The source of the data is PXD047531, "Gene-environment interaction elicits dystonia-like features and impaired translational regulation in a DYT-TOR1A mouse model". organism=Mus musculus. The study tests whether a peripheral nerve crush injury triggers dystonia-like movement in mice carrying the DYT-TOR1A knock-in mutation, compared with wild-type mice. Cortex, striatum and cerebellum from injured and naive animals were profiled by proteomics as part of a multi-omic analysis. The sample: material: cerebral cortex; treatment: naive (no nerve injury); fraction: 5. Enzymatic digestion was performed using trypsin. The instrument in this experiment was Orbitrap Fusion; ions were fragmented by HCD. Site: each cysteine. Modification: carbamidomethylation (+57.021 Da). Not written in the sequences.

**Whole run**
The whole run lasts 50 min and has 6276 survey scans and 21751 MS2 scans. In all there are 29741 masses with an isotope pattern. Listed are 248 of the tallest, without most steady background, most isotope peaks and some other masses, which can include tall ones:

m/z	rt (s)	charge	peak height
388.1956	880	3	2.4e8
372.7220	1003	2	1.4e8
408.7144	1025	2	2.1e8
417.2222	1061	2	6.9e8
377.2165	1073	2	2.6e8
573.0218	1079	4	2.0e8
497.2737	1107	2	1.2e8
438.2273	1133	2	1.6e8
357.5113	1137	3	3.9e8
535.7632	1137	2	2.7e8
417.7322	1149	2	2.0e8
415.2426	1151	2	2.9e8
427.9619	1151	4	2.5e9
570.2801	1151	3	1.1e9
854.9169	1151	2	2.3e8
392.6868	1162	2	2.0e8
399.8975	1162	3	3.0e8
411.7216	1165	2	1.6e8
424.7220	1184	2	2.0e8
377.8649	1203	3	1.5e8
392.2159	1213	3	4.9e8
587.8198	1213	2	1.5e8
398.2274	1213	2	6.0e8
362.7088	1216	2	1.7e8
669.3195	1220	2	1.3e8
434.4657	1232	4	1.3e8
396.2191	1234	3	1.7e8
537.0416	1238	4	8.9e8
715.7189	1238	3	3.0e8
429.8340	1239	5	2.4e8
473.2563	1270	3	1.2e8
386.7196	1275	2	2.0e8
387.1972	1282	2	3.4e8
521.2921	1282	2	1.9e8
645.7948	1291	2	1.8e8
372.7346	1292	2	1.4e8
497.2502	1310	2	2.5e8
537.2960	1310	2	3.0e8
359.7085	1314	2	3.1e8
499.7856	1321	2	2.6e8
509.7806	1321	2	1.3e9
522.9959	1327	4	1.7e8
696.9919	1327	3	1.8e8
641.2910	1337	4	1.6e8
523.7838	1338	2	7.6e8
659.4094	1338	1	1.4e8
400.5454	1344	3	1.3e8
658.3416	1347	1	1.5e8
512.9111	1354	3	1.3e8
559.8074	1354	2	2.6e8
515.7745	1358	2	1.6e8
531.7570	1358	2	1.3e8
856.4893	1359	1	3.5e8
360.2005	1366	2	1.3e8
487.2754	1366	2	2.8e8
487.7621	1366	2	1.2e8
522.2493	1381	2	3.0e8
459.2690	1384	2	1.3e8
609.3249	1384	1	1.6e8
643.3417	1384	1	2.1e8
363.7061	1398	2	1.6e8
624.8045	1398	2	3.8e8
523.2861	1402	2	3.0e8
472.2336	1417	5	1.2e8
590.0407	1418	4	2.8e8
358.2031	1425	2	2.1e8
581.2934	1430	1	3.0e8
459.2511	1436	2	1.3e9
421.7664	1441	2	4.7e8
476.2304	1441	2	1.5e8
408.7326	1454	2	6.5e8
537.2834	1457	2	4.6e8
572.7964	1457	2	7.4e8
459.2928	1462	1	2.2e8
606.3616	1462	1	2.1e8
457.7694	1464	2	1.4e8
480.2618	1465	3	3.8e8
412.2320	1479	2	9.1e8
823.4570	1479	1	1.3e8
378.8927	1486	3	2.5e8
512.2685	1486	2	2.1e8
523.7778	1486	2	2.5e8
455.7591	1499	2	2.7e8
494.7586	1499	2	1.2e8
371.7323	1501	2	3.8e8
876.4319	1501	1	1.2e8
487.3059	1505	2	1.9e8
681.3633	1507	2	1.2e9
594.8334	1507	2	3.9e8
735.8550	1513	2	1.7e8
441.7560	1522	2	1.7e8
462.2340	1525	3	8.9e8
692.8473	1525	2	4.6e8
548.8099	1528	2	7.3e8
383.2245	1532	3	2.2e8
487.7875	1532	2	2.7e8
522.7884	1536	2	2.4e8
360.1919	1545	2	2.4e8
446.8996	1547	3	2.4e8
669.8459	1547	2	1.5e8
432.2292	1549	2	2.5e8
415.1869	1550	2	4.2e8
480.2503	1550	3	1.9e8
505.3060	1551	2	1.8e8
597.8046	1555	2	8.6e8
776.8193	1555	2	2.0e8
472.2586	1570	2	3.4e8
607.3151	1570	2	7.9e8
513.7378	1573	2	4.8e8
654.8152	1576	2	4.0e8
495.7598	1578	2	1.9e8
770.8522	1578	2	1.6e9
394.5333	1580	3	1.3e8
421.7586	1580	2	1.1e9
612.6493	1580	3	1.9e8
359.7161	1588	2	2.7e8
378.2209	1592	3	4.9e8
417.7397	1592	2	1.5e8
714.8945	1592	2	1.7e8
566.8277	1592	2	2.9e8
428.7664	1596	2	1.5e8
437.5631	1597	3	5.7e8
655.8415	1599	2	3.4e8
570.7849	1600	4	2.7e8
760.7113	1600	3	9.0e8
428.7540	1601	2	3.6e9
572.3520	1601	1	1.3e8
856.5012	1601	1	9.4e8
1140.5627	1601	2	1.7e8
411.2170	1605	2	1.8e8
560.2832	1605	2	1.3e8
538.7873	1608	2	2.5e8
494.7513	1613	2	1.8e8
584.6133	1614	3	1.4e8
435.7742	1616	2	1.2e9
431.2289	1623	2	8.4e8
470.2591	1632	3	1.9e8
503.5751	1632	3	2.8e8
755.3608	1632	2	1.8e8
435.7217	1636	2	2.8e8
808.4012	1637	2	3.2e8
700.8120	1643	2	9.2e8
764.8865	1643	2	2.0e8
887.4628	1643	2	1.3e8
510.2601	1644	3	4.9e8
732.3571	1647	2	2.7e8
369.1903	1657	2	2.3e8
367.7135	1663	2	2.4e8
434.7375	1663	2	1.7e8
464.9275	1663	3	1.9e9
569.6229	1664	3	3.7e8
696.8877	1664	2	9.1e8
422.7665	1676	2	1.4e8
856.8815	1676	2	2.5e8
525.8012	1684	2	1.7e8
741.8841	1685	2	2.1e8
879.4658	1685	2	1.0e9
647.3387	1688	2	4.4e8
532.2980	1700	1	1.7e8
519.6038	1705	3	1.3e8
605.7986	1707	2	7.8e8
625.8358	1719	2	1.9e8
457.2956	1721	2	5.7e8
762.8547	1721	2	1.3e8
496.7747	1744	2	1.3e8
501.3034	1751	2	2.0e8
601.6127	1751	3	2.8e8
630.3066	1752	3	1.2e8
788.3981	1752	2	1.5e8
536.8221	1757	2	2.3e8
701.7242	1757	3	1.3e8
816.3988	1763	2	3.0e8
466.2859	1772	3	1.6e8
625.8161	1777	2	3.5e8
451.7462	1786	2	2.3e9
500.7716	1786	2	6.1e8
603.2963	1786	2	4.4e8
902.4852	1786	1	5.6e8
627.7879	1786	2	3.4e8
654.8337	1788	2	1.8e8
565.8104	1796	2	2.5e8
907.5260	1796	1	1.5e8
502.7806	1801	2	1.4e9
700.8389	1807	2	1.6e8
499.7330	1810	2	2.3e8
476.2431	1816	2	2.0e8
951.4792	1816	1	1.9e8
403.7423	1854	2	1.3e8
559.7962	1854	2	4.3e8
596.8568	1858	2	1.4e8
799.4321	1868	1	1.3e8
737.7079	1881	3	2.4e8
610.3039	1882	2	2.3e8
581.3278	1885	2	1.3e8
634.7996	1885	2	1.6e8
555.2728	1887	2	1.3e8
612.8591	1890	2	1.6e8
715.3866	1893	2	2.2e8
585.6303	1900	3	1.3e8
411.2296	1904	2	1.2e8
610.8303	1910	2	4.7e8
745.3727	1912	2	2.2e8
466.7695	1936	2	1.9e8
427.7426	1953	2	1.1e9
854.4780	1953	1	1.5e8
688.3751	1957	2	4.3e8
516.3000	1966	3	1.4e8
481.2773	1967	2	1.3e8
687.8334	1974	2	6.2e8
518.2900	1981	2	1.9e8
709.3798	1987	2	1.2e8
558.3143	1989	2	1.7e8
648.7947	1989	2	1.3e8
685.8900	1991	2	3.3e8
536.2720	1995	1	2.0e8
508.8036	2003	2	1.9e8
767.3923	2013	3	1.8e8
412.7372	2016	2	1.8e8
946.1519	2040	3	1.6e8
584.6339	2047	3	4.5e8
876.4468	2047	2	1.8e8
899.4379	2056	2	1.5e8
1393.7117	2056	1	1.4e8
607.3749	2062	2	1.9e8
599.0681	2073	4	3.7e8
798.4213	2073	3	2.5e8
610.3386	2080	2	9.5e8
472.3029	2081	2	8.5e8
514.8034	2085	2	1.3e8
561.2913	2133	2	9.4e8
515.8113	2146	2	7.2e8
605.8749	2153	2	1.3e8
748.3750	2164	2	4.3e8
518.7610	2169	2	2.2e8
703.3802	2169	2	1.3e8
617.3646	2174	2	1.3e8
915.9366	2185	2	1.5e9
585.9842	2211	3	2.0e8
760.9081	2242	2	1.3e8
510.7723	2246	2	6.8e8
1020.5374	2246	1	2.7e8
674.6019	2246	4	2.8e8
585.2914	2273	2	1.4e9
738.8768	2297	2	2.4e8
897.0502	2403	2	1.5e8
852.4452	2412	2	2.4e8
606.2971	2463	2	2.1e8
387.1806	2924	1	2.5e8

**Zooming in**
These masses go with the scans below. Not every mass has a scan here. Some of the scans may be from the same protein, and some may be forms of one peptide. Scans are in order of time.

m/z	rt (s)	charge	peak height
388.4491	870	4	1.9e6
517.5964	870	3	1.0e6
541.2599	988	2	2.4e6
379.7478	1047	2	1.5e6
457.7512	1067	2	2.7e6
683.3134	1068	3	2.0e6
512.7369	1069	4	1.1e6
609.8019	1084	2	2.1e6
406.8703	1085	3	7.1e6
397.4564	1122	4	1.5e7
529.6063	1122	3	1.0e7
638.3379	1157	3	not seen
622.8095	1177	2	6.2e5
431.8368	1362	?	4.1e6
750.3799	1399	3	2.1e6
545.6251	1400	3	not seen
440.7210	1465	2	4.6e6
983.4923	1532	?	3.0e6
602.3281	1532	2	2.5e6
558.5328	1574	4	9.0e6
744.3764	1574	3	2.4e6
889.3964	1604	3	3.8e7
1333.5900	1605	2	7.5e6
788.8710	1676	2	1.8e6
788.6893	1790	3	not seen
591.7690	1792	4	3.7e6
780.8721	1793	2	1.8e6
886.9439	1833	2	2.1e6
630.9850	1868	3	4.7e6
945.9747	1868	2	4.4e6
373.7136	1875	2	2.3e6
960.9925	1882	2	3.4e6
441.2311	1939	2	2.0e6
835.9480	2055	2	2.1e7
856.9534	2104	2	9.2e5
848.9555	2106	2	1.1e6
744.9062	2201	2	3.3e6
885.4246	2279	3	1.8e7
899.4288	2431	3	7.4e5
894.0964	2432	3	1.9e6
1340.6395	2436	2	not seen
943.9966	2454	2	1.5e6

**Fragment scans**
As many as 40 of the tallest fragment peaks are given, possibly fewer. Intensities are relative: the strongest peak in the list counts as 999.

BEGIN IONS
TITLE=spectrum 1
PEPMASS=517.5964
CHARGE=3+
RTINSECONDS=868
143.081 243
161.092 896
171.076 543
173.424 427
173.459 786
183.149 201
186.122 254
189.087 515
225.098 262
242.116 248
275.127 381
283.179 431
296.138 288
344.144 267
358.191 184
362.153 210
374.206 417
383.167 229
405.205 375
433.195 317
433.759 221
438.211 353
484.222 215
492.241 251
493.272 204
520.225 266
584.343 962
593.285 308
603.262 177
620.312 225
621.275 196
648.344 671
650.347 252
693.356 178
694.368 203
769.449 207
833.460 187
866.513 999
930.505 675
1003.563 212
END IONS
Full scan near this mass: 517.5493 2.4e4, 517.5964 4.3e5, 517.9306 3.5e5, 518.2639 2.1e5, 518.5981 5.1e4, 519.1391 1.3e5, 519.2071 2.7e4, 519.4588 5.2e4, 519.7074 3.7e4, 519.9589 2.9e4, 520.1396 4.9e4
Ion assignments: a2 at 161.092; b2-18 at 171.076; b2 at 189.087; b3-18 at 242.116; int PGK at 283.179; int ASH at 296.138; y4-64 at 374.206; int SASH at 383.167; int ASHH at 433.195; b5 at 484.222; b10-17^2+ at 492.241; y6-64 at 584.343; a6 at 593.285; b6-18 at 603.262; b13-18^2+ at 620.312; b6 at 621.275; y6 at 648.344; y8 at 833.460; y9-64 at 866.513; y9 at 930.505
Potential peptides:
1. TSASHHPGKPLSGM[Oxidation]K (confidence 90%)

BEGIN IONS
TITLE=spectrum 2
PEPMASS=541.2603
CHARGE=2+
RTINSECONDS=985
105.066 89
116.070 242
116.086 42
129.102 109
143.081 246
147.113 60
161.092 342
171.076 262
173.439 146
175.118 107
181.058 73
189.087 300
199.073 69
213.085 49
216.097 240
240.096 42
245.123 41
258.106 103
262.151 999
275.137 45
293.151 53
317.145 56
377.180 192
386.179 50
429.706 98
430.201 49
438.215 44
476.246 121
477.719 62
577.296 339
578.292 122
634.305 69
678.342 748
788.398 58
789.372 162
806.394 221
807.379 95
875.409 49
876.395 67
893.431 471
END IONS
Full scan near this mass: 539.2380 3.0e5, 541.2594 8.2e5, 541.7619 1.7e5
Ion assignments: a2 at 161.092; b2-18 at 171.076; y1 at 175.118; b2 at 189.087; int SQ at 216.097; y2-17 at 245.123; b3-18 at 258.106; y2 at 262.151; int TSQ at 317.145; y3 at 377.180; y8-18^2+ at 438.215; y4 at 476.246; y5 at 577.296; y6 at 678.342; y7-18 at 788.398; y7-17 at 789.372; y7 at 806.394; y8-17 at 876.395; y8 at 893.431
Potential peptides:
1. STSQTTVDSR (confidence 99%)

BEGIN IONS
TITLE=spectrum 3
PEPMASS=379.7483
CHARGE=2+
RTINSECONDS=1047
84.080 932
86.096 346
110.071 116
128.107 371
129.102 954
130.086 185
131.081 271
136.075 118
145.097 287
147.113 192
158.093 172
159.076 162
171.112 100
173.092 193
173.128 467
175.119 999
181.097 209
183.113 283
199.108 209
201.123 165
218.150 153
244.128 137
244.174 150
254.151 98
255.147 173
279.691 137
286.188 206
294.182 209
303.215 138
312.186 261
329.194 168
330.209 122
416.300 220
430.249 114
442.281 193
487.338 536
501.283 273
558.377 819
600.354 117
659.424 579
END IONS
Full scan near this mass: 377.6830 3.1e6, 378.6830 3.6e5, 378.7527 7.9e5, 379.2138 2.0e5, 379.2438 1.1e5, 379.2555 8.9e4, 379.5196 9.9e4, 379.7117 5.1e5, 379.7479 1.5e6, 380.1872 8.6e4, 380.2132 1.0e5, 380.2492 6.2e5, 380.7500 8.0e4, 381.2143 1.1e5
Ion assignments: Imm-K-17 at 84.080; Imm-L/I at 86.096; int TA-28 at 145.097; y1-17 at 158.093; int TA at 173.092; a2 at 173.128; y1 at 175.119; b2-18 at 183.113; b2 at 201.123; int TAA at 244.128; y4^2+ at 244.174; b3-18 at 254.151; y5^2+ at 279.691; y2-17 at 286.188; y2 at 303.215; y6^2+ at 330.209; y3 at 416.300; y4 at 487.338; y5 at 558.377; y6 at 659.424
Potential peptides:
1. VTAALKR (confidence 99%)

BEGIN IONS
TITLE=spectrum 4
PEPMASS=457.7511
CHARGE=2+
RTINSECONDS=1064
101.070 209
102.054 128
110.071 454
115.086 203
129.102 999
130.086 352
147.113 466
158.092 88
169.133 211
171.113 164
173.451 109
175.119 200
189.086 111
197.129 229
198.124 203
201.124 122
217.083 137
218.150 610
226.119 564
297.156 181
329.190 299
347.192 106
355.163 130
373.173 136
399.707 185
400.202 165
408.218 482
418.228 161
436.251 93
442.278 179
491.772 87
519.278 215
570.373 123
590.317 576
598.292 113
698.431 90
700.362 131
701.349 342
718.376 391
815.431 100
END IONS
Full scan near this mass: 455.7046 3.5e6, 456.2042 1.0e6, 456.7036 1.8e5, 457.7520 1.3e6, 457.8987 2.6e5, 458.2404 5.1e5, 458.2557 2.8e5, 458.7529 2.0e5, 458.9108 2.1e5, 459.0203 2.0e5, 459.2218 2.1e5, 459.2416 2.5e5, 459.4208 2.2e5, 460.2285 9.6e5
Ion assignments: Imm-Q at 101.070; Imm-E at 102.054; y1-18 at 129.102; y1-17 at 130.086; y1 at 147.113; a2 at 169.133; b2 at 197.129; int PQ-28 at 198.124; y2-17 at 201.124; y2 at 218.150; int PQ at 226.119; int PQA at 297.156; y3 at 347.192; int ATAE at 373.173; y8-17^2+ at 399.707; y8^2+ at 408.218; y4 at 418.228; y5 at 519.278; y6 at 590.317; y7-18 at 700.362; y7-17 at 701.349; y7 at 718.376; y8 at 815.431
Potential peptides:
1. VPQATAEAK (confidence 99%)

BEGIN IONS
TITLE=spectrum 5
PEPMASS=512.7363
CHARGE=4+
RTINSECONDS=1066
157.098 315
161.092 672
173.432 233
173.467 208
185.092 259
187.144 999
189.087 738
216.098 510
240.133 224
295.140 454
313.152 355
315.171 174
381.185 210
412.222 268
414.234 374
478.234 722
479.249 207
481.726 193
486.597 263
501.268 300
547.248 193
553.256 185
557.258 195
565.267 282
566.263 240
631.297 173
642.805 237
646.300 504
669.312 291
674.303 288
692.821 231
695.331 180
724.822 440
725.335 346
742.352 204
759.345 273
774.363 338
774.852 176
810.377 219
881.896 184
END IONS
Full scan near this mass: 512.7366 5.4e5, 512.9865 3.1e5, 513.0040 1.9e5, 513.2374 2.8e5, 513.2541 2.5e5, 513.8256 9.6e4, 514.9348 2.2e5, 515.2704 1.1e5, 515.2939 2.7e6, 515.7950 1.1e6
Ion assignments: a2 at 161.092; b2 at 189.087; int PSQ-18 at 295.140; int PSQ at 313.152; y3 at 381.185; int PSQV at 412.222; y4-64 at 414.234; y4 at 478.234; y5-64 at 501.268; y5-18 at 547.248; y10-18^2+ at 557.258; y5 at 565.267; y10^2+ at 566.263; y12^2+ at 674.303; y13-64^2+ at 692.821; y13^2+ at 724.822; y7 at 759.345; y14^2+ at 774.363; y8-64 at 810.377; y16^2+ at 881.896
Potential peptides:
1. STPSQVTSEEKDGHSPM[Oxidation]SK (confidence 99%)

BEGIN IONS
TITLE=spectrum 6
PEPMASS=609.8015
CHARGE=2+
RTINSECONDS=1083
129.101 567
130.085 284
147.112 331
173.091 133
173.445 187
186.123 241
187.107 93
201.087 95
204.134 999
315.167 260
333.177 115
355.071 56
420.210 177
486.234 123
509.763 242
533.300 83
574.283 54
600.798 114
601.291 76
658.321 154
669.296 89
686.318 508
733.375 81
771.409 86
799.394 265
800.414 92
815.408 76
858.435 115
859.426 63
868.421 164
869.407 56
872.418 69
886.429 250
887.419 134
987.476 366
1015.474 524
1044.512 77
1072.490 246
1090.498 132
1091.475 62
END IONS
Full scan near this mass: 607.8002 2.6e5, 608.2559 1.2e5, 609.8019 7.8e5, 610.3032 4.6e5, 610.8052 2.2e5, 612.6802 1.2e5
Ion assignments: y1-18 at 129.101; y1-17 at 130.085; y1 at 147.112; a2 at 173.091; y2-18 at 186.123; y2-17 at 187.107; b2 at 201.087; y2 at 204.134; y3-18 at 315.167; y3 at 333.177; y4 at 420.210; b4 at 486.234; y9^2+ at 509.763; y5 at 533.300; y10^2+ at 574.283; precursor-18^2+ at 600.798; precursor-17^2+ at 601.291; a6 at 658.321; b6-17 at 669.296; b6 at 686.318; y7 at 733.375; b7 at 799.394; a8 at 858.435; b8-18 at 868.421; b8-17 at 869.407; b8 at 886.429; a9 at 987.476; b9 at 1015.474; b10 at 1072.490
Potential peptides:
1. AEERAELSEGK (confidence 99%)

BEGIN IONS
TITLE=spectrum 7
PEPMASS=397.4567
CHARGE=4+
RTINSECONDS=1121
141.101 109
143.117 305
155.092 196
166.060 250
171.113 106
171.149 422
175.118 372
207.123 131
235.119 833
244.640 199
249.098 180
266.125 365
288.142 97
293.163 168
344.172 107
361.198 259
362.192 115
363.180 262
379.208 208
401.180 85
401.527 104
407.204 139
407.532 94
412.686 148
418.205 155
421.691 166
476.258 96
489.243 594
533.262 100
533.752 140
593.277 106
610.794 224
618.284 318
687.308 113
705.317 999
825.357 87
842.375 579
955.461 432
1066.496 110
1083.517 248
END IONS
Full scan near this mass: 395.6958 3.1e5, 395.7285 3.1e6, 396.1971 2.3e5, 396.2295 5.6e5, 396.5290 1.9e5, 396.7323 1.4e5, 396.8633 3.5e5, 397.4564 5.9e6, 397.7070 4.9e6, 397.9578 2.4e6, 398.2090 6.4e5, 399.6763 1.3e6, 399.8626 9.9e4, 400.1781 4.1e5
Ion assignments: int VA-28 at 143.117; int VA at 171.113; a2 at 171.149; y1 at 175.118; int PH-28 at 207.123; int PH at 235.119; int HQ at 266.125; int PHQ at 363.180; int HQL at 379.208; y3-17 at 401.180; y10^3+ at 407.532; y7-18^2+ at 412.686; y3 at 418.205; y7^2+ at 421.691; b9-18^2+ at 476.258; y4 at 489.243; y9-18^2+ at 533.262; y9-17^2+ at 533.752; y10^2+ at 610.794; y5 at 618.284; y6-18 at 687.308; y6 at 705.317; y7-17 at 825.357; y7 at 842.375; y8 at 955.461; y9-17 at 1066.496; y9 at 1083.517
Potential peptides:
1. VVAPHQLHSEANER (confidence 99%)

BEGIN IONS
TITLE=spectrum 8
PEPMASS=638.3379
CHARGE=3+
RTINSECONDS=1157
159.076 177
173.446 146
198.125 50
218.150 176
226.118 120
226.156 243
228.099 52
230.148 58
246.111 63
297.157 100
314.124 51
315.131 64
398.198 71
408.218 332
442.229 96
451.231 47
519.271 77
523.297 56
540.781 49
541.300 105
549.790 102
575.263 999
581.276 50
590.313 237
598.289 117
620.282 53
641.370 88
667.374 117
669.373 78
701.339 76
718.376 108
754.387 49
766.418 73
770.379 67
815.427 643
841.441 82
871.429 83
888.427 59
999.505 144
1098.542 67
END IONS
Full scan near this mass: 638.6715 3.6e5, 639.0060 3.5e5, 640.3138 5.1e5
Compared with scan 4, the neutral mass is about 998.50 Da heavier. Recurring here: that scan's y2, y5, y6, y7, y8 and y8^2+.
Ion assignments: b2 at 159.076; int PQ-28 at 198.125; y2 at 218.150; int PQ at 226.118; int PK at 226.156; b3-18 at 228.099; int TK at 230.148; b3 at 246.111; int PQA at 297.157; b4-18 at 315.131; y8^2+ at 408.218; int KPDT at 442.229; y5 at 519.271; b11-18^2+ at 540.781; int PDTKV at 541.300; b11^2+ at 549.790; y6 at 590.313; int PKPDTK at 667.374; y7-17 at 701.339; y7 at 718.376; b8 at 770.379; y8 at 815.427; b9 at 871.429; b10 at 999.505
Potential peptides:
1. SASSPKPDTKVPQATAEAK (confidence 99%)

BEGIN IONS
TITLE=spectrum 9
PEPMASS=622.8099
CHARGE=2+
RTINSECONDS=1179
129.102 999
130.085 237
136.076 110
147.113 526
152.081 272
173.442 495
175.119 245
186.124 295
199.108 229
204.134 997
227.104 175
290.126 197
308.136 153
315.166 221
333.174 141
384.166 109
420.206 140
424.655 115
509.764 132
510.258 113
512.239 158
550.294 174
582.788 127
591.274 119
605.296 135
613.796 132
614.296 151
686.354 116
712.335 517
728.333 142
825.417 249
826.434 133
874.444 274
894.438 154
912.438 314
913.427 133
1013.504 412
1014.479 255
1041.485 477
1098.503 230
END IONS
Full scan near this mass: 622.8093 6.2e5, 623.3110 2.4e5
Relative to scan 6, the neutral mass is about 26.02 Da heavier. Shared peaks include scan 6's y1, y2, y3, y4 and y9^2+. Moved by the same mass: scan 6's b2 to 227.104, b4 to 512.239, b6 to 712.335, b7 to 825.417, b8 to 912.438.
Ion assignments: y1-18 at 129.102; y1-17 at 130.085; y1 at 147.113; y2-18 at 186.124; a2 at 199.108; y2 at 204.134; b2 at 227.104; y3-18 at 315.166; y3 at 333.174; y4 at 420.206; y9^2+ at 509.764; b4 at 512.239; precursor-18^2+ at 613.796; precursor-17^2+ at 614.296; b6 at 712.335; b7 at 825.417; b8-18 at 894.438; b8 at 912.438; b9 at 1041.485; b10 at 1098.503
Potential peptides:
1. [Delta:H(2)C(2)]-AEERAELSEGK (confidence 85%)

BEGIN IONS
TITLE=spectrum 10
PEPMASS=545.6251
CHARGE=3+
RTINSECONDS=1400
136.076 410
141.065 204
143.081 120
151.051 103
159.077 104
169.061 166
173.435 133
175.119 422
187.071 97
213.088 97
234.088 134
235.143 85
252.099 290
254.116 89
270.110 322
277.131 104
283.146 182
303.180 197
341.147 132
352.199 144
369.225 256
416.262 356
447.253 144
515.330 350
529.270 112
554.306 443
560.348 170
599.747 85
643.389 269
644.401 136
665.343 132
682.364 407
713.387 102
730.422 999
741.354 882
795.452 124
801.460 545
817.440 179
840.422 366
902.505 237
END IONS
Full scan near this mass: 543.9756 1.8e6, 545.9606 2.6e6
Ion assignments: y1 at 175.119; y3-17 at 352.199; y3 at 369.225; b5 at 529.270; y5 at 554.306; y6-17 at 665.343; y6 at 682.364; b7 at 741.354; y7 at 795.452; b8 at 840.422
Potential peptides:
1. RPSTSPDVLQGQPPR (confidence 99%)

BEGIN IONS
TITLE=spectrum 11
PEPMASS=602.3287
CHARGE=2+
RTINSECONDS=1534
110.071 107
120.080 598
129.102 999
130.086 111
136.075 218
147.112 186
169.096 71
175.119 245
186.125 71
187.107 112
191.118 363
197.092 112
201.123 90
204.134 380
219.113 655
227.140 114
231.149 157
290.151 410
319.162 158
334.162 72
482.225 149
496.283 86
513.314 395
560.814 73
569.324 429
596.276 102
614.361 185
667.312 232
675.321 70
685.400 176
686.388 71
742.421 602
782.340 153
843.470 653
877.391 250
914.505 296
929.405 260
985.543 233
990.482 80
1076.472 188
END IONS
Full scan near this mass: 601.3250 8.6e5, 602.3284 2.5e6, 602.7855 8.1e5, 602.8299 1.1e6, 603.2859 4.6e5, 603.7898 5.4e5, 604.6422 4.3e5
Ion assignments: Imm-F at 120.080; y1 at 175.119; a2 at 191.118; b2 at 219.113; b3 at 290.151; y5-17 at 496.283; y5 at 513.314; y6 at 614.361; y7 at 685.400; y8 at 742.421; y9 at 843.470; y10 at 914.505; y11 at 985.543
Potential peptides:
1. FAAATGATPIAGR (confidence 99%)

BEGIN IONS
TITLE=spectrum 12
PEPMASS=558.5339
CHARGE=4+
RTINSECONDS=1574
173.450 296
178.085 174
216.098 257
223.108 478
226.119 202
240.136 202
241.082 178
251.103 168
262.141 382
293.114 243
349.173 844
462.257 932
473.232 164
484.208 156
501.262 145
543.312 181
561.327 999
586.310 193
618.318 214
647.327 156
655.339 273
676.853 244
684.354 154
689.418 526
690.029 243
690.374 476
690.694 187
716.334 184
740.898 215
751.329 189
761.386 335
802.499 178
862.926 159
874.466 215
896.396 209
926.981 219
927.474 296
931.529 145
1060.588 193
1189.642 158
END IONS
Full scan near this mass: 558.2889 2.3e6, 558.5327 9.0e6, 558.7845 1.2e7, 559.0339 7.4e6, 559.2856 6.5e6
Ion assignments: int SQ at 216.098; a2 at 223.108; b2 at 251.103; y2 at 262.141; int YE at 293.114; y3 at 349.173; y4 at 462.257; y5-18 at 543.312; y5 at 561.327; y10-18^2+ at 586.310; y15^3+ at 618.318; y11^2+ at 676.853; y6 at 689.418; y17^3+ at 690.029; y12^2+ at 740.898; b6 at 751.329; y7 at 802.499; y14^2+ at 862.926; y15^2+ at 926.981; y8 at 931.529; y9 at 1060.588; y10 at 1189.642
Potential peptides:
1. YSQKEDKYEEEIKVLSDK (confidence 99%)

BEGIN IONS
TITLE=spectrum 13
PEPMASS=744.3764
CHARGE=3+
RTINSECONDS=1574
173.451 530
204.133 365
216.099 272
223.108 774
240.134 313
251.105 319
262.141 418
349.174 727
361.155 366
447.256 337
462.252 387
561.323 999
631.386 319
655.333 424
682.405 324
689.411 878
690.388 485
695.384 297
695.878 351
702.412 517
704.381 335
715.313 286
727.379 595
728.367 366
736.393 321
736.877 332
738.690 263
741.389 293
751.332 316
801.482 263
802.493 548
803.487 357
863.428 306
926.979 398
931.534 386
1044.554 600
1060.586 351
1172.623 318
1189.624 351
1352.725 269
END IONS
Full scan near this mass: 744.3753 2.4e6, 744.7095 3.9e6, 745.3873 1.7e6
The same neutral mass as scan 12, in a different charge state and at about the same time. Recurring here: scan 12's y4, y5, y6, y7, y8, y9, y10 and y15^2+.
Ion assignments: int SQ at 216.099; a2 at 223.108; b2 at 251.105; y2 at 262.141; y3 at 349.174; b3-18 at 361.155; y4 at 462.252; y5 at 561.323; y6 at 689.411; b11^2+ at 715.313; precursor-17^3+ at 738.690; b6 at 751.332; y7 at 802.493; y15^2+ at 926.979; y8 at 931.534; y9 at 1060.586; y10-17 at 1172.623; y10 at 1189.624
Potential peptides:
1. YSQKEDKYEEEIKVLSDK (confidence 99%)

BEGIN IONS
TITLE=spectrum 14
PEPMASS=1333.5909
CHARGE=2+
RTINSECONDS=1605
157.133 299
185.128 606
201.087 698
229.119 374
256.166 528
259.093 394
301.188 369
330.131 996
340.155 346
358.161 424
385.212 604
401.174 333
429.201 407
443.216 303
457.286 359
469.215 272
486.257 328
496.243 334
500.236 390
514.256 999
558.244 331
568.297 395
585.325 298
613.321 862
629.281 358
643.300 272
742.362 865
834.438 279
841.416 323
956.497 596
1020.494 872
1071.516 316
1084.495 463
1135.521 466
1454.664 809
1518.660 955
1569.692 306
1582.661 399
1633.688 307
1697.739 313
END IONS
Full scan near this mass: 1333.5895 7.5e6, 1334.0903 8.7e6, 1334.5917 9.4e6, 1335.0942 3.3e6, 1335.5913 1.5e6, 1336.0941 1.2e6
Ion assignments: a2 at 157.133; b2 at 185.128; b3 at 256.166; y3 at 301.188; int AEE at 330.131; int EEV at 358.161; b4 at 385.212; int AEEV at 429.201; int LAEE at 443.216; y4 at 457.286; a5 at 486.257; b5-18 at 496.243; b5 at 514.256; a6 at 585.325; b6 at 613.321; b7 at 742.362; b8 at 841.416; y9-64 at 1020.494; b10 at 1084.495; y10-64 at 1135.521; y14-64 at 1518.660; b15 at 1582.661; y15-64 at 1633.688
Potential peptides:
1. ALAEEVEVQDGPNDDGEM[Oxidation]FM[Oxidation]RPGK (confidence 90%)

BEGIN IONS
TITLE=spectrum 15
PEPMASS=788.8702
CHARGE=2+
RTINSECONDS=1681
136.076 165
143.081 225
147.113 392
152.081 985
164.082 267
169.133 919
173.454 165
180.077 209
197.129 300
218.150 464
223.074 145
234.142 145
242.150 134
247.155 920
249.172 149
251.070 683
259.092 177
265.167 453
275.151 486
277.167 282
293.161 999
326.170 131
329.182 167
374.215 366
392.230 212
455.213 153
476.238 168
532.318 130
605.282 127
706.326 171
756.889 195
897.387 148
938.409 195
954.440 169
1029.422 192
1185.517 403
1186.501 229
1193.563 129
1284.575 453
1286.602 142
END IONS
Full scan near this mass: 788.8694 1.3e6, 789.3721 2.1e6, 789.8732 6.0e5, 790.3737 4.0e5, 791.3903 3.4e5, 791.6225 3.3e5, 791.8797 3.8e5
Ion assignments: Imm-Y at 136.076; y1 at 147.113; a1 at 152.081; b1 at 180.077; y2 at 218.150; int EE at 259.092; a2 at 265.167; b2-18 at 275.151; b2 at 293.161; y3-18 at 329.182; b3-18 at 374.215; b3 at 392.230; y4 at 476.238; y5 at 605.282; y6 at 706.326; y8 at 1029.422; y10 at 1185.517; y11 at 1284.575
Potential peptides:
1. [Acetyl]-HLVGVCYTEEEAK (confidence 80%)

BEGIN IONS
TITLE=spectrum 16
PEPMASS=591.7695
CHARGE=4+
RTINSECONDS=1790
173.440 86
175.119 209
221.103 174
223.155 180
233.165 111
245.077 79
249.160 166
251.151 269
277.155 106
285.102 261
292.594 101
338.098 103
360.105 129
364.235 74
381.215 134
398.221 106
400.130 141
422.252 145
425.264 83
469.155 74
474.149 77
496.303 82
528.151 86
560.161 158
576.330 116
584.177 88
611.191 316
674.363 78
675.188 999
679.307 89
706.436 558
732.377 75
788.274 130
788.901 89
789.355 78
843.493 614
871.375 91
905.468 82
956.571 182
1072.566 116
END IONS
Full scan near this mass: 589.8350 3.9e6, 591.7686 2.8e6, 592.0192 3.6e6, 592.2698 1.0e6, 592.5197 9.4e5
Ion assignments: y1 at 175.119; b2-64 at 221.103; int LH-28 at 223.155; int DE at 245.077; int LH at 251.151; b2 at 285.102; b5^2+ at 338.098; int DDE at 360.105; int LHL at 364.235; int FLH at 398.221; b3 at 400.130; y7^2+ at 422.252; y3 at 425.264; int NDDE at 474.149; y4 at 496.303; int HDCD at 528.151; b4 at 560.161; y5-17 at 576.330; b5-64 at 611.191; y11^2+ at 674.363; b5 at 675.188; y6 at 706.436; b6 at 788.274; y13^2+ at 788.901; y7 at 843.493; y8 at 956.571
Potential peptides:
1. M[Oxidation]HDCDINDDEFLHLPAHLR (confidence 99%)

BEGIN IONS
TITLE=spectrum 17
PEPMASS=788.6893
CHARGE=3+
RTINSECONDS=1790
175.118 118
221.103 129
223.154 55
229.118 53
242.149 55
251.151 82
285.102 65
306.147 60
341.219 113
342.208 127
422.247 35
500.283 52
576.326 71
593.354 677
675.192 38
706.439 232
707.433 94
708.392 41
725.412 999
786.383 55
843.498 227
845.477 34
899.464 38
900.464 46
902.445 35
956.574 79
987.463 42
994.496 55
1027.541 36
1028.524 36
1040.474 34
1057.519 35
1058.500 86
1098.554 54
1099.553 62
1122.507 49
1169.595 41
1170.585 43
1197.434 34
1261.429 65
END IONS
The same neutral mass as scan 16, in a different charge state and at about the same time. Shared peaks include that scan's b2, b5, y1, y6, y7, y7^2+ and y8.
Ion assignments: y1 at 175.118; b2-64 at 221.103; b2 at 285.102; y7^2+ at 422.247; y5-17 at 576.326; y5 at 593.354; b5 at 675.192; y6 at 706.439; y7 at 843.498; y8 at 956.574; y17^2+ at 1040.474; b10 at 1261.429
Potential peptides:
1. M[Oxidation]HDCDINDDEFLHLPAHLR (confidence 90%)

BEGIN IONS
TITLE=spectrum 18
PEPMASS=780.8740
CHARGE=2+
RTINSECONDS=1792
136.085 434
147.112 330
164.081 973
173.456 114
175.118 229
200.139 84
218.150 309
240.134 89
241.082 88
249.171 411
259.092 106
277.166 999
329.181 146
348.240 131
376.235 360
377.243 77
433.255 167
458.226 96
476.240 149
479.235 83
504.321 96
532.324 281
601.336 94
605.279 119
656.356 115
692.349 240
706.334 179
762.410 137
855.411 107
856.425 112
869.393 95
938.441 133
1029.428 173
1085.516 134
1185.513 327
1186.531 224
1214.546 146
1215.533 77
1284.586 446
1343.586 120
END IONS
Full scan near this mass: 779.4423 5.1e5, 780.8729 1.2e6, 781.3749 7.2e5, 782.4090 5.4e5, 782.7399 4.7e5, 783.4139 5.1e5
Ion assignments: a1 at 136.085; y1 at 147.112; b1 at 164.081; y2-18 at 200.139; y2 at 218.150; int EE-18 at 241.082; a2 at 249.171; int EE at 259.092; b2 at 277.166; y3-18 at 329.181; a3 at 348.240; b3 at 376.235; b4 at 433.255; y4-18 at 458.226; y4 at 476.240; b5 at 532.324; y5 at 605.279; b6 at 692.349; y6 at 706.334; b7 at 855.411; y7 at 869.393; b8-18 at 938.441; y8 at 1029.428; b9 at 1085.516; y10 at 1185.513; b10 at 1214.546; y11 at 1284.586; b11 at 1343.586
Potential peptides:
1. [Delta:H(2)C(2)]-HLVGVCYTEEEAK (confidence 90%)

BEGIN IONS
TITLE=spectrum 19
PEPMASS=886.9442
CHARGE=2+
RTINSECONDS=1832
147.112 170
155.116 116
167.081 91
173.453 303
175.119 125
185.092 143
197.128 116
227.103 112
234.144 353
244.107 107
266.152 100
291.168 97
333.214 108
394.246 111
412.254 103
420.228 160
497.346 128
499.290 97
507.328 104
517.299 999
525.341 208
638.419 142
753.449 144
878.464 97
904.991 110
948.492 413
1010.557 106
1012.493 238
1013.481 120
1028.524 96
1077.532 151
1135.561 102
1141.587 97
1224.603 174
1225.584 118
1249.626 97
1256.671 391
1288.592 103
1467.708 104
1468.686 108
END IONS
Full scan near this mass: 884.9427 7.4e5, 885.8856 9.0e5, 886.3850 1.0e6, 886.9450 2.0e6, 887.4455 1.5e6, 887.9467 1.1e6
Ion assignments: no assignments
Potential peptides: no confident match

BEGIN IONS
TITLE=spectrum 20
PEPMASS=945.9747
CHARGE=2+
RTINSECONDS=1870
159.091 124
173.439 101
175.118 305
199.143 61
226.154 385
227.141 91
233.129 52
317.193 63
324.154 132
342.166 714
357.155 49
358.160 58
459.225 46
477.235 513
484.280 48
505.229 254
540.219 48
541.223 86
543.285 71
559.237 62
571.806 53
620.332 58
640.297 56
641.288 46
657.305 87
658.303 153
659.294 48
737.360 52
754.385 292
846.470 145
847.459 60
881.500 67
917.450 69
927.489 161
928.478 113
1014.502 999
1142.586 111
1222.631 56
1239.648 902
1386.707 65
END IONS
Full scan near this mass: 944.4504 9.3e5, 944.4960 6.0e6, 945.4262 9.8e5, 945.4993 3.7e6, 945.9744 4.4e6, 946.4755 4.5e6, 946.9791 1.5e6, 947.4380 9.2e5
Ion assignments: y1 at 175.118; a2 at 199.143; int PK at 226.154; b2 at 227.141; y3 at 317.193; b3-18 at 324.154; b3 at 342.166; y8^2+ at 459.225; a4 at 477.235; b4 at 505.229; y5 at 543.285; y10^2+ at 571.806; y11^2+ at 620.332; y6-17 at 640.297; y7-17 at 737.360; y7 at 754.385; y8 at 917.450; y9 at 1014.502; y10 at 1142.586; y11-17 at 1222.631; y11 at 1239.648; y12 at 1386.707
Potential peptides:
1. [Delta:H(2)C(2)]-LSDYFPKPYPNPEAAR (confidence 85%)

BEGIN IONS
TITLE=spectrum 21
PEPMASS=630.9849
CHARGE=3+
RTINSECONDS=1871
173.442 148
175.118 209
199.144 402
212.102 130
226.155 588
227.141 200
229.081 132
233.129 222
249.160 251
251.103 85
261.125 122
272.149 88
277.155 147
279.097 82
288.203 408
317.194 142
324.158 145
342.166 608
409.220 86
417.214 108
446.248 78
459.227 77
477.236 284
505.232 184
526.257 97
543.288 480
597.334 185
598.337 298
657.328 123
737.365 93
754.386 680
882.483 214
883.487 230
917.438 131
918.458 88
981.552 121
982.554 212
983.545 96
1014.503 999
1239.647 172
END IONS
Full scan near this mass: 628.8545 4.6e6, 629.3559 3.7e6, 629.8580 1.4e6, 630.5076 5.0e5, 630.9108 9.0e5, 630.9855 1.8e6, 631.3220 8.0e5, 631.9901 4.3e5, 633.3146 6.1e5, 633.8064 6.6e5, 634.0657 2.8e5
The same neutral mass as scan 20, at another charge and at about the same time. Recurring here: that scan's y1, y3, y5, y7, y8, y8^2+, y9 and y11.
Ion assignments: y1 at 175.118; a2 at 199.144; int PN at 212.102; int PK at 226.155; b2 at 227.141; int PY-28 at 233.129; int DY-28 at 251.103; int PY at 261.125; y5^2+ at 272.149; int DY at 279.097; y3 at 317.194; b3-18 at 324.158; b3 at 342.166; y8^2+ at 459.227; a4 at 477.236; b4 at 505.232; y5-17 at 526.257; y5 at 543.288; y6 at 657.328; y7-17 at 737.365; y7 at 754.386; y8 at 917.438; y9 at 1014.503; y11 at 1239.647
Potential peptides:
1. [Delta:H(2)C(2)]-LSDYFPKPYPNPEAAR (confidence 90%)

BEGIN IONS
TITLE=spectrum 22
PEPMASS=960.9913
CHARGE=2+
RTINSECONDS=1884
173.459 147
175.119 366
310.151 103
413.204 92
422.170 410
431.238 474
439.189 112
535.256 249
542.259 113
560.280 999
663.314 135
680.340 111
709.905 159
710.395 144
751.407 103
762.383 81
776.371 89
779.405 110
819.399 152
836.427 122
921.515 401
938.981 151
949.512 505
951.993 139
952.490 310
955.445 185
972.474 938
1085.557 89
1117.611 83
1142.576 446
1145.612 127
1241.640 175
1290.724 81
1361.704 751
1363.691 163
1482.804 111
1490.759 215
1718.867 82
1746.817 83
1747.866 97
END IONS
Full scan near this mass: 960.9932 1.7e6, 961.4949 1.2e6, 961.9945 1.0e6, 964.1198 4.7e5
Ion assignments: no assignments
Potential peptides: unidentified

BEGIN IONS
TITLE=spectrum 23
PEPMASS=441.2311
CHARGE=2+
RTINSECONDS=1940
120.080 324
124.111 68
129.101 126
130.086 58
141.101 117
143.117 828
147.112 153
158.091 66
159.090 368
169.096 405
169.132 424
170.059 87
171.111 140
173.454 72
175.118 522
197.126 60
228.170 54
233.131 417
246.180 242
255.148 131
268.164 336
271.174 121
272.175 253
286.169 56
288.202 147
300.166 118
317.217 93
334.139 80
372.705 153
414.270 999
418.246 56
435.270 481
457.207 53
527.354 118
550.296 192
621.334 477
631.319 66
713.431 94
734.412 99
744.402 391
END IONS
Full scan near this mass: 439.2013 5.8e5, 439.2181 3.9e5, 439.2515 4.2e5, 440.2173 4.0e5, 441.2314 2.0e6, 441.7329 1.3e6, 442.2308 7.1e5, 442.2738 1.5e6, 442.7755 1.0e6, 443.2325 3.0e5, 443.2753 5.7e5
Ion assignments: Imm-F at 120.080; y1-17 at 158.091; y1 at 175.118; b2-64 at 197.126; a2 at 233.131; b3-64 at 268.164; y2-17 at 271.174; y2 at 288.202; int ADF at 334.139; y3-17 at 418.246; y3 at 435.270; y4 at 550.296; y5 at 621.334; y6 at 734.412
Potential peptides:
1. M[Oxidation]LADFLR (confidence 99%)

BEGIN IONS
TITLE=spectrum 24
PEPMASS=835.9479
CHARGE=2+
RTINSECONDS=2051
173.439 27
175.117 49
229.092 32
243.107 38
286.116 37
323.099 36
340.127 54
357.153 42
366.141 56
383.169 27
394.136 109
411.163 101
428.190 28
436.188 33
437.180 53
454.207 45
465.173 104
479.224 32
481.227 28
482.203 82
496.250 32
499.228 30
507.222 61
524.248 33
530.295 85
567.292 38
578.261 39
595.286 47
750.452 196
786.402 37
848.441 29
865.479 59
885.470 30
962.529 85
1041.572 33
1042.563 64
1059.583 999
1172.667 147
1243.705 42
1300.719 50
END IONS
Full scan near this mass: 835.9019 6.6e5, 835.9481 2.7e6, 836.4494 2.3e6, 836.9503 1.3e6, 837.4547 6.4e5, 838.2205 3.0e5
Ion assignments: y1 at 175.117; int NN at 229.092; int NGA at 243.107; int NNG at 286.116; int ANNG at 357.153; b5-17 at 411.163; b5 at 428.190; b6-17 at 482.203; b6 at 499.228; y9^2+ at 530.295; b7-17 at 595.286; y6 at 750.452; y7 at 865.479; y8 at 962.529; y9-18 at 1041.572; y9-17 at 1042.563; y9 at 1059.583; y10 at 1172.667; y11 at 1243.705; y12 at 1300.719
Potential peptides:
1. AANNGALPPDLSYIVR (confidence 99%)

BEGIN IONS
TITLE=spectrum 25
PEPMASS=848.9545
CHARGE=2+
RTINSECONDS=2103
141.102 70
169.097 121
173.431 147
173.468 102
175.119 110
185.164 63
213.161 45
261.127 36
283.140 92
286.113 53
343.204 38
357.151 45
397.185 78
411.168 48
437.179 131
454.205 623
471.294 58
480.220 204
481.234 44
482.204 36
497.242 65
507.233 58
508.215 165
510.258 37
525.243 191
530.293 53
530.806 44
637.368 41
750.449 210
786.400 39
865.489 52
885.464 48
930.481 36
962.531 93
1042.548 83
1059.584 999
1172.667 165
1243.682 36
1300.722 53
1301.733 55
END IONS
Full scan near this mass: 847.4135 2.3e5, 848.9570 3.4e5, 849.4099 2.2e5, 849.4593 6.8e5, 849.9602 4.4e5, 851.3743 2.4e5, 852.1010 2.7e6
Relative to scan 24, the neutral mass is about 26.01 Da heavier. The peaks in common include scan 24's y1, y6, y7, y8, y9, y9^2+, y10 and y12. Moved by the same mass: that scan's b5 to 454.205, b6 to 525.243.
Ion assignments: a2 at 141.102; b2 at 169.097; y1 at 175.119; int IV-28 at 185.164; int IV at 213.161; b3 at 283.140; int NNG at 286.113; int ANNG at 357.151; b4 at 397.185; b5-17 at 437.179; b5 at 454.205; b6-18 at 507.233; b6-17 at 508.215; int PPDLS at 510.258; b6 at 525.243; y9^2+ at 530.293; y5 at 637.368; y6 at 750.449; y7 at 865.489; y8 at 962.531; b11-18 at 1042.548; y9 at 1059.584; y10 at 1172.667; y12 at 1300.722; y12 isotope at 1301.733
Potential peptides:
1. [Delta:H(2)C(2)]-AANNGALPPDLSYIVR (confidence 85%)

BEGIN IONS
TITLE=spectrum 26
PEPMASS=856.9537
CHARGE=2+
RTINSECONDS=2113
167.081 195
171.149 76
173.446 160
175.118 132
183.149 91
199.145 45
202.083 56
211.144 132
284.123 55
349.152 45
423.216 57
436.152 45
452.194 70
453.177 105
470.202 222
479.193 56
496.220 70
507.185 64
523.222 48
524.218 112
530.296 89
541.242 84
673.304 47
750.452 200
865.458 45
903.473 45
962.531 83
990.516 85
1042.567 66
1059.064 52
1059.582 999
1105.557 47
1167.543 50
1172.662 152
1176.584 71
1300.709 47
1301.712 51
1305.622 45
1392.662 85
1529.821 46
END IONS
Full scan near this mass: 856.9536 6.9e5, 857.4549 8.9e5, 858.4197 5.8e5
Ion assignments: no assignments
Potential peptides: no reliable match

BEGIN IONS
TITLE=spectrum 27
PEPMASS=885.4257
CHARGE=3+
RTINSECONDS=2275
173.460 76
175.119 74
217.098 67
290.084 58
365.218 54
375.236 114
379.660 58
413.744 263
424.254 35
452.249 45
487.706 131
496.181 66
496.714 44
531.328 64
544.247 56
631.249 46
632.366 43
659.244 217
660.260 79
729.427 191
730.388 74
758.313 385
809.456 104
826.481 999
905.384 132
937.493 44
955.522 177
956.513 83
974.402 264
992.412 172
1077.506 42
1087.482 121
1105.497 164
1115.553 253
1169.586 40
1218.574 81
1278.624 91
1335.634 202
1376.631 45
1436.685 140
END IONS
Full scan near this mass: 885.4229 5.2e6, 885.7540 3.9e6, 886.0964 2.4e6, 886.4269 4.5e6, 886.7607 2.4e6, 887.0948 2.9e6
Ion assignments: y1 at 175.119; y7^2+ at 365.218; y3 at 375.236; b7^2+ at 379.660; y8^2+ at 413.744; int PPTGV at 452.249; b9-18^2+ at 487.706; b5 at 496.181; b9^2+ at 496.714; y5 at 531.328; b10-18^2+ at 544.247; a6 at 631.249; b6 at 659.244; y7 at 729.427; b7 at 758.313; y8-17 at 809.456; y8 at 826.481; b8 at 905.384; y9 at 955.522; b9-18 at 974.402; b9 at 992.412; a10 at 1077.506; b10-18 at 1087.482; b10 at 1105.497; y10 at 1115.553; b11 at 1218.574; y11 at 1278.624; y12 at 1335.634; y13 at 1436.685
Potential peptides:
1. HGGEDYVFSLLTGYCEPPTGVSLR (confidence 99%)

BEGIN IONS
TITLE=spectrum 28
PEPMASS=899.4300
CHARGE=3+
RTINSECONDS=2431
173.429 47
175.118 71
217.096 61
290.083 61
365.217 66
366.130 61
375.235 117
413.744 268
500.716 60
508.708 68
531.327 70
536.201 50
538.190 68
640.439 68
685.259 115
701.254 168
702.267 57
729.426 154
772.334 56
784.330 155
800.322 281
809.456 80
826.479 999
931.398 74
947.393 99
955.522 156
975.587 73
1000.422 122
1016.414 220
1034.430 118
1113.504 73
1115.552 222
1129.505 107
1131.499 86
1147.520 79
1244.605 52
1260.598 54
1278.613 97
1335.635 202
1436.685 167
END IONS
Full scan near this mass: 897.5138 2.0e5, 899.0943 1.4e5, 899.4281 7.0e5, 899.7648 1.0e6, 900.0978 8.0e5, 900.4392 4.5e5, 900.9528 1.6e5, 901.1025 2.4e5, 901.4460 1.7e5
Compared with scan 27, the neutral mass is about 42.01 Da heavier. Recurring here: scan 27's y7^2+, y8, y8^2+, y9, y10, y11, y12 and y13. Shifted by that mass: scan 27's b5 to 538.190, b6 to 701.254, b7 to 800.322, b8 to 947.393, b9 to 1034.430.
Ion assignments: y1 at 175.118; int CE at 290.083; y7^2+ at 365.217; y3 at 375.235; y8^2+ at 413.744; b9-18^2+ at 508.708; y5 at 531.327; b5 at 538.190; b6 at 701.254; y7 at 729.426; b7 at 800.322; y8-17 at 809.456; y8 at 826.479; b8 at 947.393; y9 at 955.522; b9-18 at 1016.414; b9 at 1034.430; y10 at 1115.552; b10-18 at 1129.505; b11 at 1260.598; y11 at 1278.613; y12 at 1335.635; y13 at 1436.685
Potential peptides:
1. [Acetyl]-HGGEDYVFSLLTGYCEPPTGVSLR (confidence 70%)

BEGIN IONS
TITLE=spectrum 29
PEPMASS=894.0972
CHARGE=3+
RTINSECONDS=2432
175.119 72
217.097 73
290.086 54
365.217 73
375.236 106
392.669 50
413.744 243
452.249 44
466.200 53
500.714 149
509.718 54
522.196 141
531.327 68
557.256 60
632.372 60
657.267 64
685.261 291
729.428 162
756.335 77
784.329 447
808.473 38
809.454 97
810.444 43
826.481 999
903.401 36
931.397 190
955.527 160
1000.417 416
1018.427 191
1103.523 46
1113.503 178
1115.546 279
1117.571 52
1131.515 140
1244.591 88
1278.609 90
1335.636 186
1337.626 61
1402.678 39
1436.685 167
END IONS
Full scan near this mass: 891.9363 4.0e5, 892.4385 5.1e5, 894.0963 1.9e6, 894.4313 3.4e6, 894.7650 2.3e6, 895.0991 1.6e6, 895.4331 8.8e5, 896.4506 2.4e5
Compared with scan 27, this peptide measures about 26.01 Da heavier. Shared peaks include scan 27's y7^2+, y8, y8^2+, y9, y10, y11, y12 and y13. Shifted by that mass, divided by the ion's charge: scan 27's b5 to 522.196, b6 to 685.261, b7 to 784.329, b7^2+ to 392.669, b8 to 931.397.
Ion assignments: y1 at 175.119; y7^2+ at 365.217; y3 at 375.236; b7^2+ at 392.669; y8^2+ at 413.744; int PPTGV at 452.249; b8^2+ at 466.200; b9-18^2+ at 500.714; b9^2+ at 509.718; b5 at 522.196; y5 at 531.327; b10-18^2+ at 557.256; y6 at 632.372; a6 at 657.267; b6 at 685.261; y7 at 729.428; a7 at 756.335; b7 at 784.329; y8-18 at 808.473; y8-17 at 809.454; y8 at 826.481; a8 at 903.401; b8 at 931.397; y9 at 955.527; b9-18 at 1000.417; b9 at 1018.427; a10 at 1103.523; b10-18 at 1113.503; y10 at 1115.546; b10 at 1131.515; b11 at 1244.591; y11 at 1278.609; y12 at 1335.636; b13 at 1402.678; y13 at 1436.685
Potential peptides:
1. [Delta:H(2)C(2)]-HGGEDYVFSLLTGYCEPPTGVSLR (confidence 75%)

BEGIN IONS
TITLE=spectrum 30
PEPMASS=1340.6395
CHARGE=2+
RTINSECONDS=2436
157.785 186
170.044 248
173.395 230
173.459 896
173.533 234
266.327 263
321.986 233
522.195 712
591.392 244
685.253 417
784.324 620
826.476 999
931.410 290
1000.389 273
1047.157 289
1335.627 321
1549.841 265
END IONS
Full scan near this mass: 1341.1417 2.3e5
Ion assignments: b5 at 522.195; b6 at 685.253; b7 at 784.324; y8 at 826.476; b8 at 931.410; y12 at 1335.627
Potential peptides:
1. [Delta:H(2)C(2)]-HGGEDYVFSLLTGYCEPPTGVSLR (confidence 40%)

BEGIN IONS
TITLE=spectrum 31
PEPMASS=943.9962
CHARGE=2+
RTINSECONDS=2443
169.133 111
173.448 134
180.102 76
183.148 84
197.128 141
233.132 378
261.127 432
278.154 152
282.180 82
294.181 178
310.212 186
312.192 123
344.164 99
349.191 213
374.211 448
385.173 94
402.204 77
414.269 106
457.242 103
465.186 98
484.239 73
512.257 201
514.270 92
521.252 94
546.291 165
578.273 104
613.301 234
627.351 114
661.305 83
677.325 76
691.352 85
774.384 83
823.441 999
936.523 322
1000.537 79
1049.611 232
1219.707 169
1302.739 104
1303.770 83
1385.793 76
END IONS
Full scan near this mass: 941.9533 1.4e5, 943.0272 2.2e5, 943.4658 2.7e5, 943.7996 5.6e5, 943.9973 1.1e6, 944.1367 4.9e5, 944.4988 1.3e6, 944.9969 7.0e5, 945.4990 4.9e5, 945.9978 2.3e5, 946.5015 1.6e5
Ion assignments: b2-64 at 197.128; a2 at 233.132; b2 at 261.127; y2 at 278.154; int PLT-18 at 294.181; b3-64 at 310.212; int PLT at 312.192; y3 at 349.191; b3 at 374.211; int LMM[Dioxidation]G at 465.186; y4 at 512.257; int PLTYA at 546.291; y5 at 613.301; b6-64 at 661.305; y7 at 823.441; y8 at 936.523; y9 at 1049.611; y11 at 1219.707
Potential peptides:
1. M[Oxidation]LLMM[Dioxidation]GLLLPLTYAMK (confidence 70%)
2. M[Oxidation]LLM[Dioxidation]MGLLLPLTYAMK (confidence 15%)
Positional isomers that this scan does not fully resolve.

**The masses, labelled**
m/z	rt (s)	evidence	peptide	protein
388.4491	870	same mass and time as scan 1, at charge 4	TSASHHPGKPLSGM[Oxidation]K	Coq3
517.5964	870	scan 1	TSASHHPGKPLSGM[Oxidation]K	Coq3
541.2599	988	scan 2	STSQTTVDSR	Coq3
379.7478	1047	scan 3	VTAALKR	Timm29
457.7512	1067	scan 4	VPQATAEAK	Cend1
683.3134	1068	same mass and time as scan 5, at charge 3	STPSQVTSEEKDGHSPM[Oxidation]SK	Map1a
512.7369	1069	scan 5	STPSQVTSEEKDGHSPM[Oxidation]SK	Map1a
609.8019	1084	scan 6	AEERAELSEGK	Tpm1
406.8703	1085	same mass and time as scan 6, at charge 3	AEERAELSEGK	Tpm1
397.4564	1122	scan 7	VVAPHQLHSEANER	Timm29
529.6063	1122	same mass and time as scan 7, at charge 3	VVAPHQLHSEANER	Timm29
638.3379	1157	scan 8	SASSPKPDTKVPQATAEAK	Cend1
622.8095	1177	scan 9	[Delta:H(2)C(2)]-AEERAELSEGK	Tpm1
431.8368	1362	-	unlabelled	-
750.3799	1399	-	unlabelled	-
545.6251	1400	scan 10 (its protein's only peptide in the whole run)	RPSTSPDVLQGQPPR	Ube2j1 (rests on one peptide)
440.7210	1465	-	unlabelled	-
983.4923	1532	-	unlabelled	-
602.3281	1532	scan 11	FAAATGATPIAGR	Rpsa
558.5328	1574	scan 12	YSQKEDKYEEEIKVLSDK	Tpm1
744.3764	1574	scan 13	YSQKEDKYEEEIKVLSDK	Tpm1
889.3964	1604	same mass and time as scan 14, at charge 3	ALAEEVEVQDGPNDDGEM[Oxidation]FM[Oxidation]RPGK	Cyc1
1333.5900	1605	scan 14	ALAEEVEVQDGPNDDGEM[Oxidation]FM[Oxidation]RPGK	Cyc1
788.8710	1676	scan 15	[Acetyl]-HLVGVCYTEEEAK (uncertain)	Cyc1, if the peptide is right
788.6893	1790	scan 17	M[Oxidation]HDCDINDDEFLHLPAHLR	Timm29
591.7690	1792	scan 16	M[Oxidation]HDCDINDDEFLHLPAHLR	Timm29
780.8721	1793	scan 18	[Delta:H(2)C(2)]-HLVGVCYTEEEAK	Cyc1
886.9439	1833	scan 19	unlabelled	-
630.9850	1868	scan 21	[Delta:H(2)C(2)]-LSDYFPKPYPNPEAAR	Cyc1
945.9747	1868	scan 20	[Delta:H(2)C(2)]-LSDYFPKPYPNPEAAR	Cyc1
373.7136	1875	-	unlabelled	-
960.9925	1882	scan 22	unlabelled	-
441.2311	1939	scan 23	M[Oxidation]LADFLR	Rprd1a
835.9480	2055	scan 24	AANNGALPPDLSYIVR	Cyc1
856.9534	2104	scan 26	unlabelled	-
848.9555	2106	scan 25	[Delta:H(2)C(2)]-AANNGALPPDLSYIVR	Cyc1
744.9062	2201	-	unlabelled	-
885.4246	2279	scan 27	HGGEDYVFSLLTGYCEPPTGVSLR	Cyc1
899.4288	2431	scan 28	[Acetyl]-HGGEDYVFSLLTGYCEPPTGVSLR (uncertain)	Cyc1, if the peptide is right
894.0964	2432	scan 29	[Delta:H(2)C(2)]-HGGEDYVFSLLTGYCEPPTGVSLR (uncertain)	Cyc1, if the peptide is right
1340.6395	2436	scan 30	[Delta:H(2)C(2)]-HGGEDYVFSLLTGYCEPPTGVSLR (only a guess)	Cyc1, if the peptide is right
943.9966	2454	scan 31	M[Oxidation]LLMM[Dioxidation]GLLLPLTYAMK (site uncertain)	Cyc1

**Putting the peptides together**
- Scans 1 and 2: 2 peptides of Ubiquinone biosynthesis O-methyltransferase, mitochondrial (Coq3, Q8BMS4). These scans cover residues 87-96 and 136-150 of its 370 residues.
- Scans 3, 7, 16 and 17: 3 peptides of Mitochondrial import inner membrane translocase subunit Tim29 (Timm29, Q8BGX2). These scans cover residues 2-8 and 185-217 of its 266 residues.
- Scans 4 and 8: 2 peptides of Cell cycle exit and neuronal differentiation protein 1 (Cend1, Q9JKC6). These scans cover residues 7-25 of its 149 residues.
- Scans 6, 9, 12 and 13: 2 peptides of Tropomyosin alpha-1 chain (Tpm1, P58771). These scans cover residues 179-189 and 214-231 of its 284 residues.
- Scans 14, 18, 20, 21, 24, 25, 27 and 31: 6 peptides of Cytochrome c1, heme protein, mitochondrial (Cyc1, Q9D0M3). These scans cover residues 134-202, 205-228 and 292-307 of its 325 residues. Scans 15, 28, 29 and 30 may belong here too.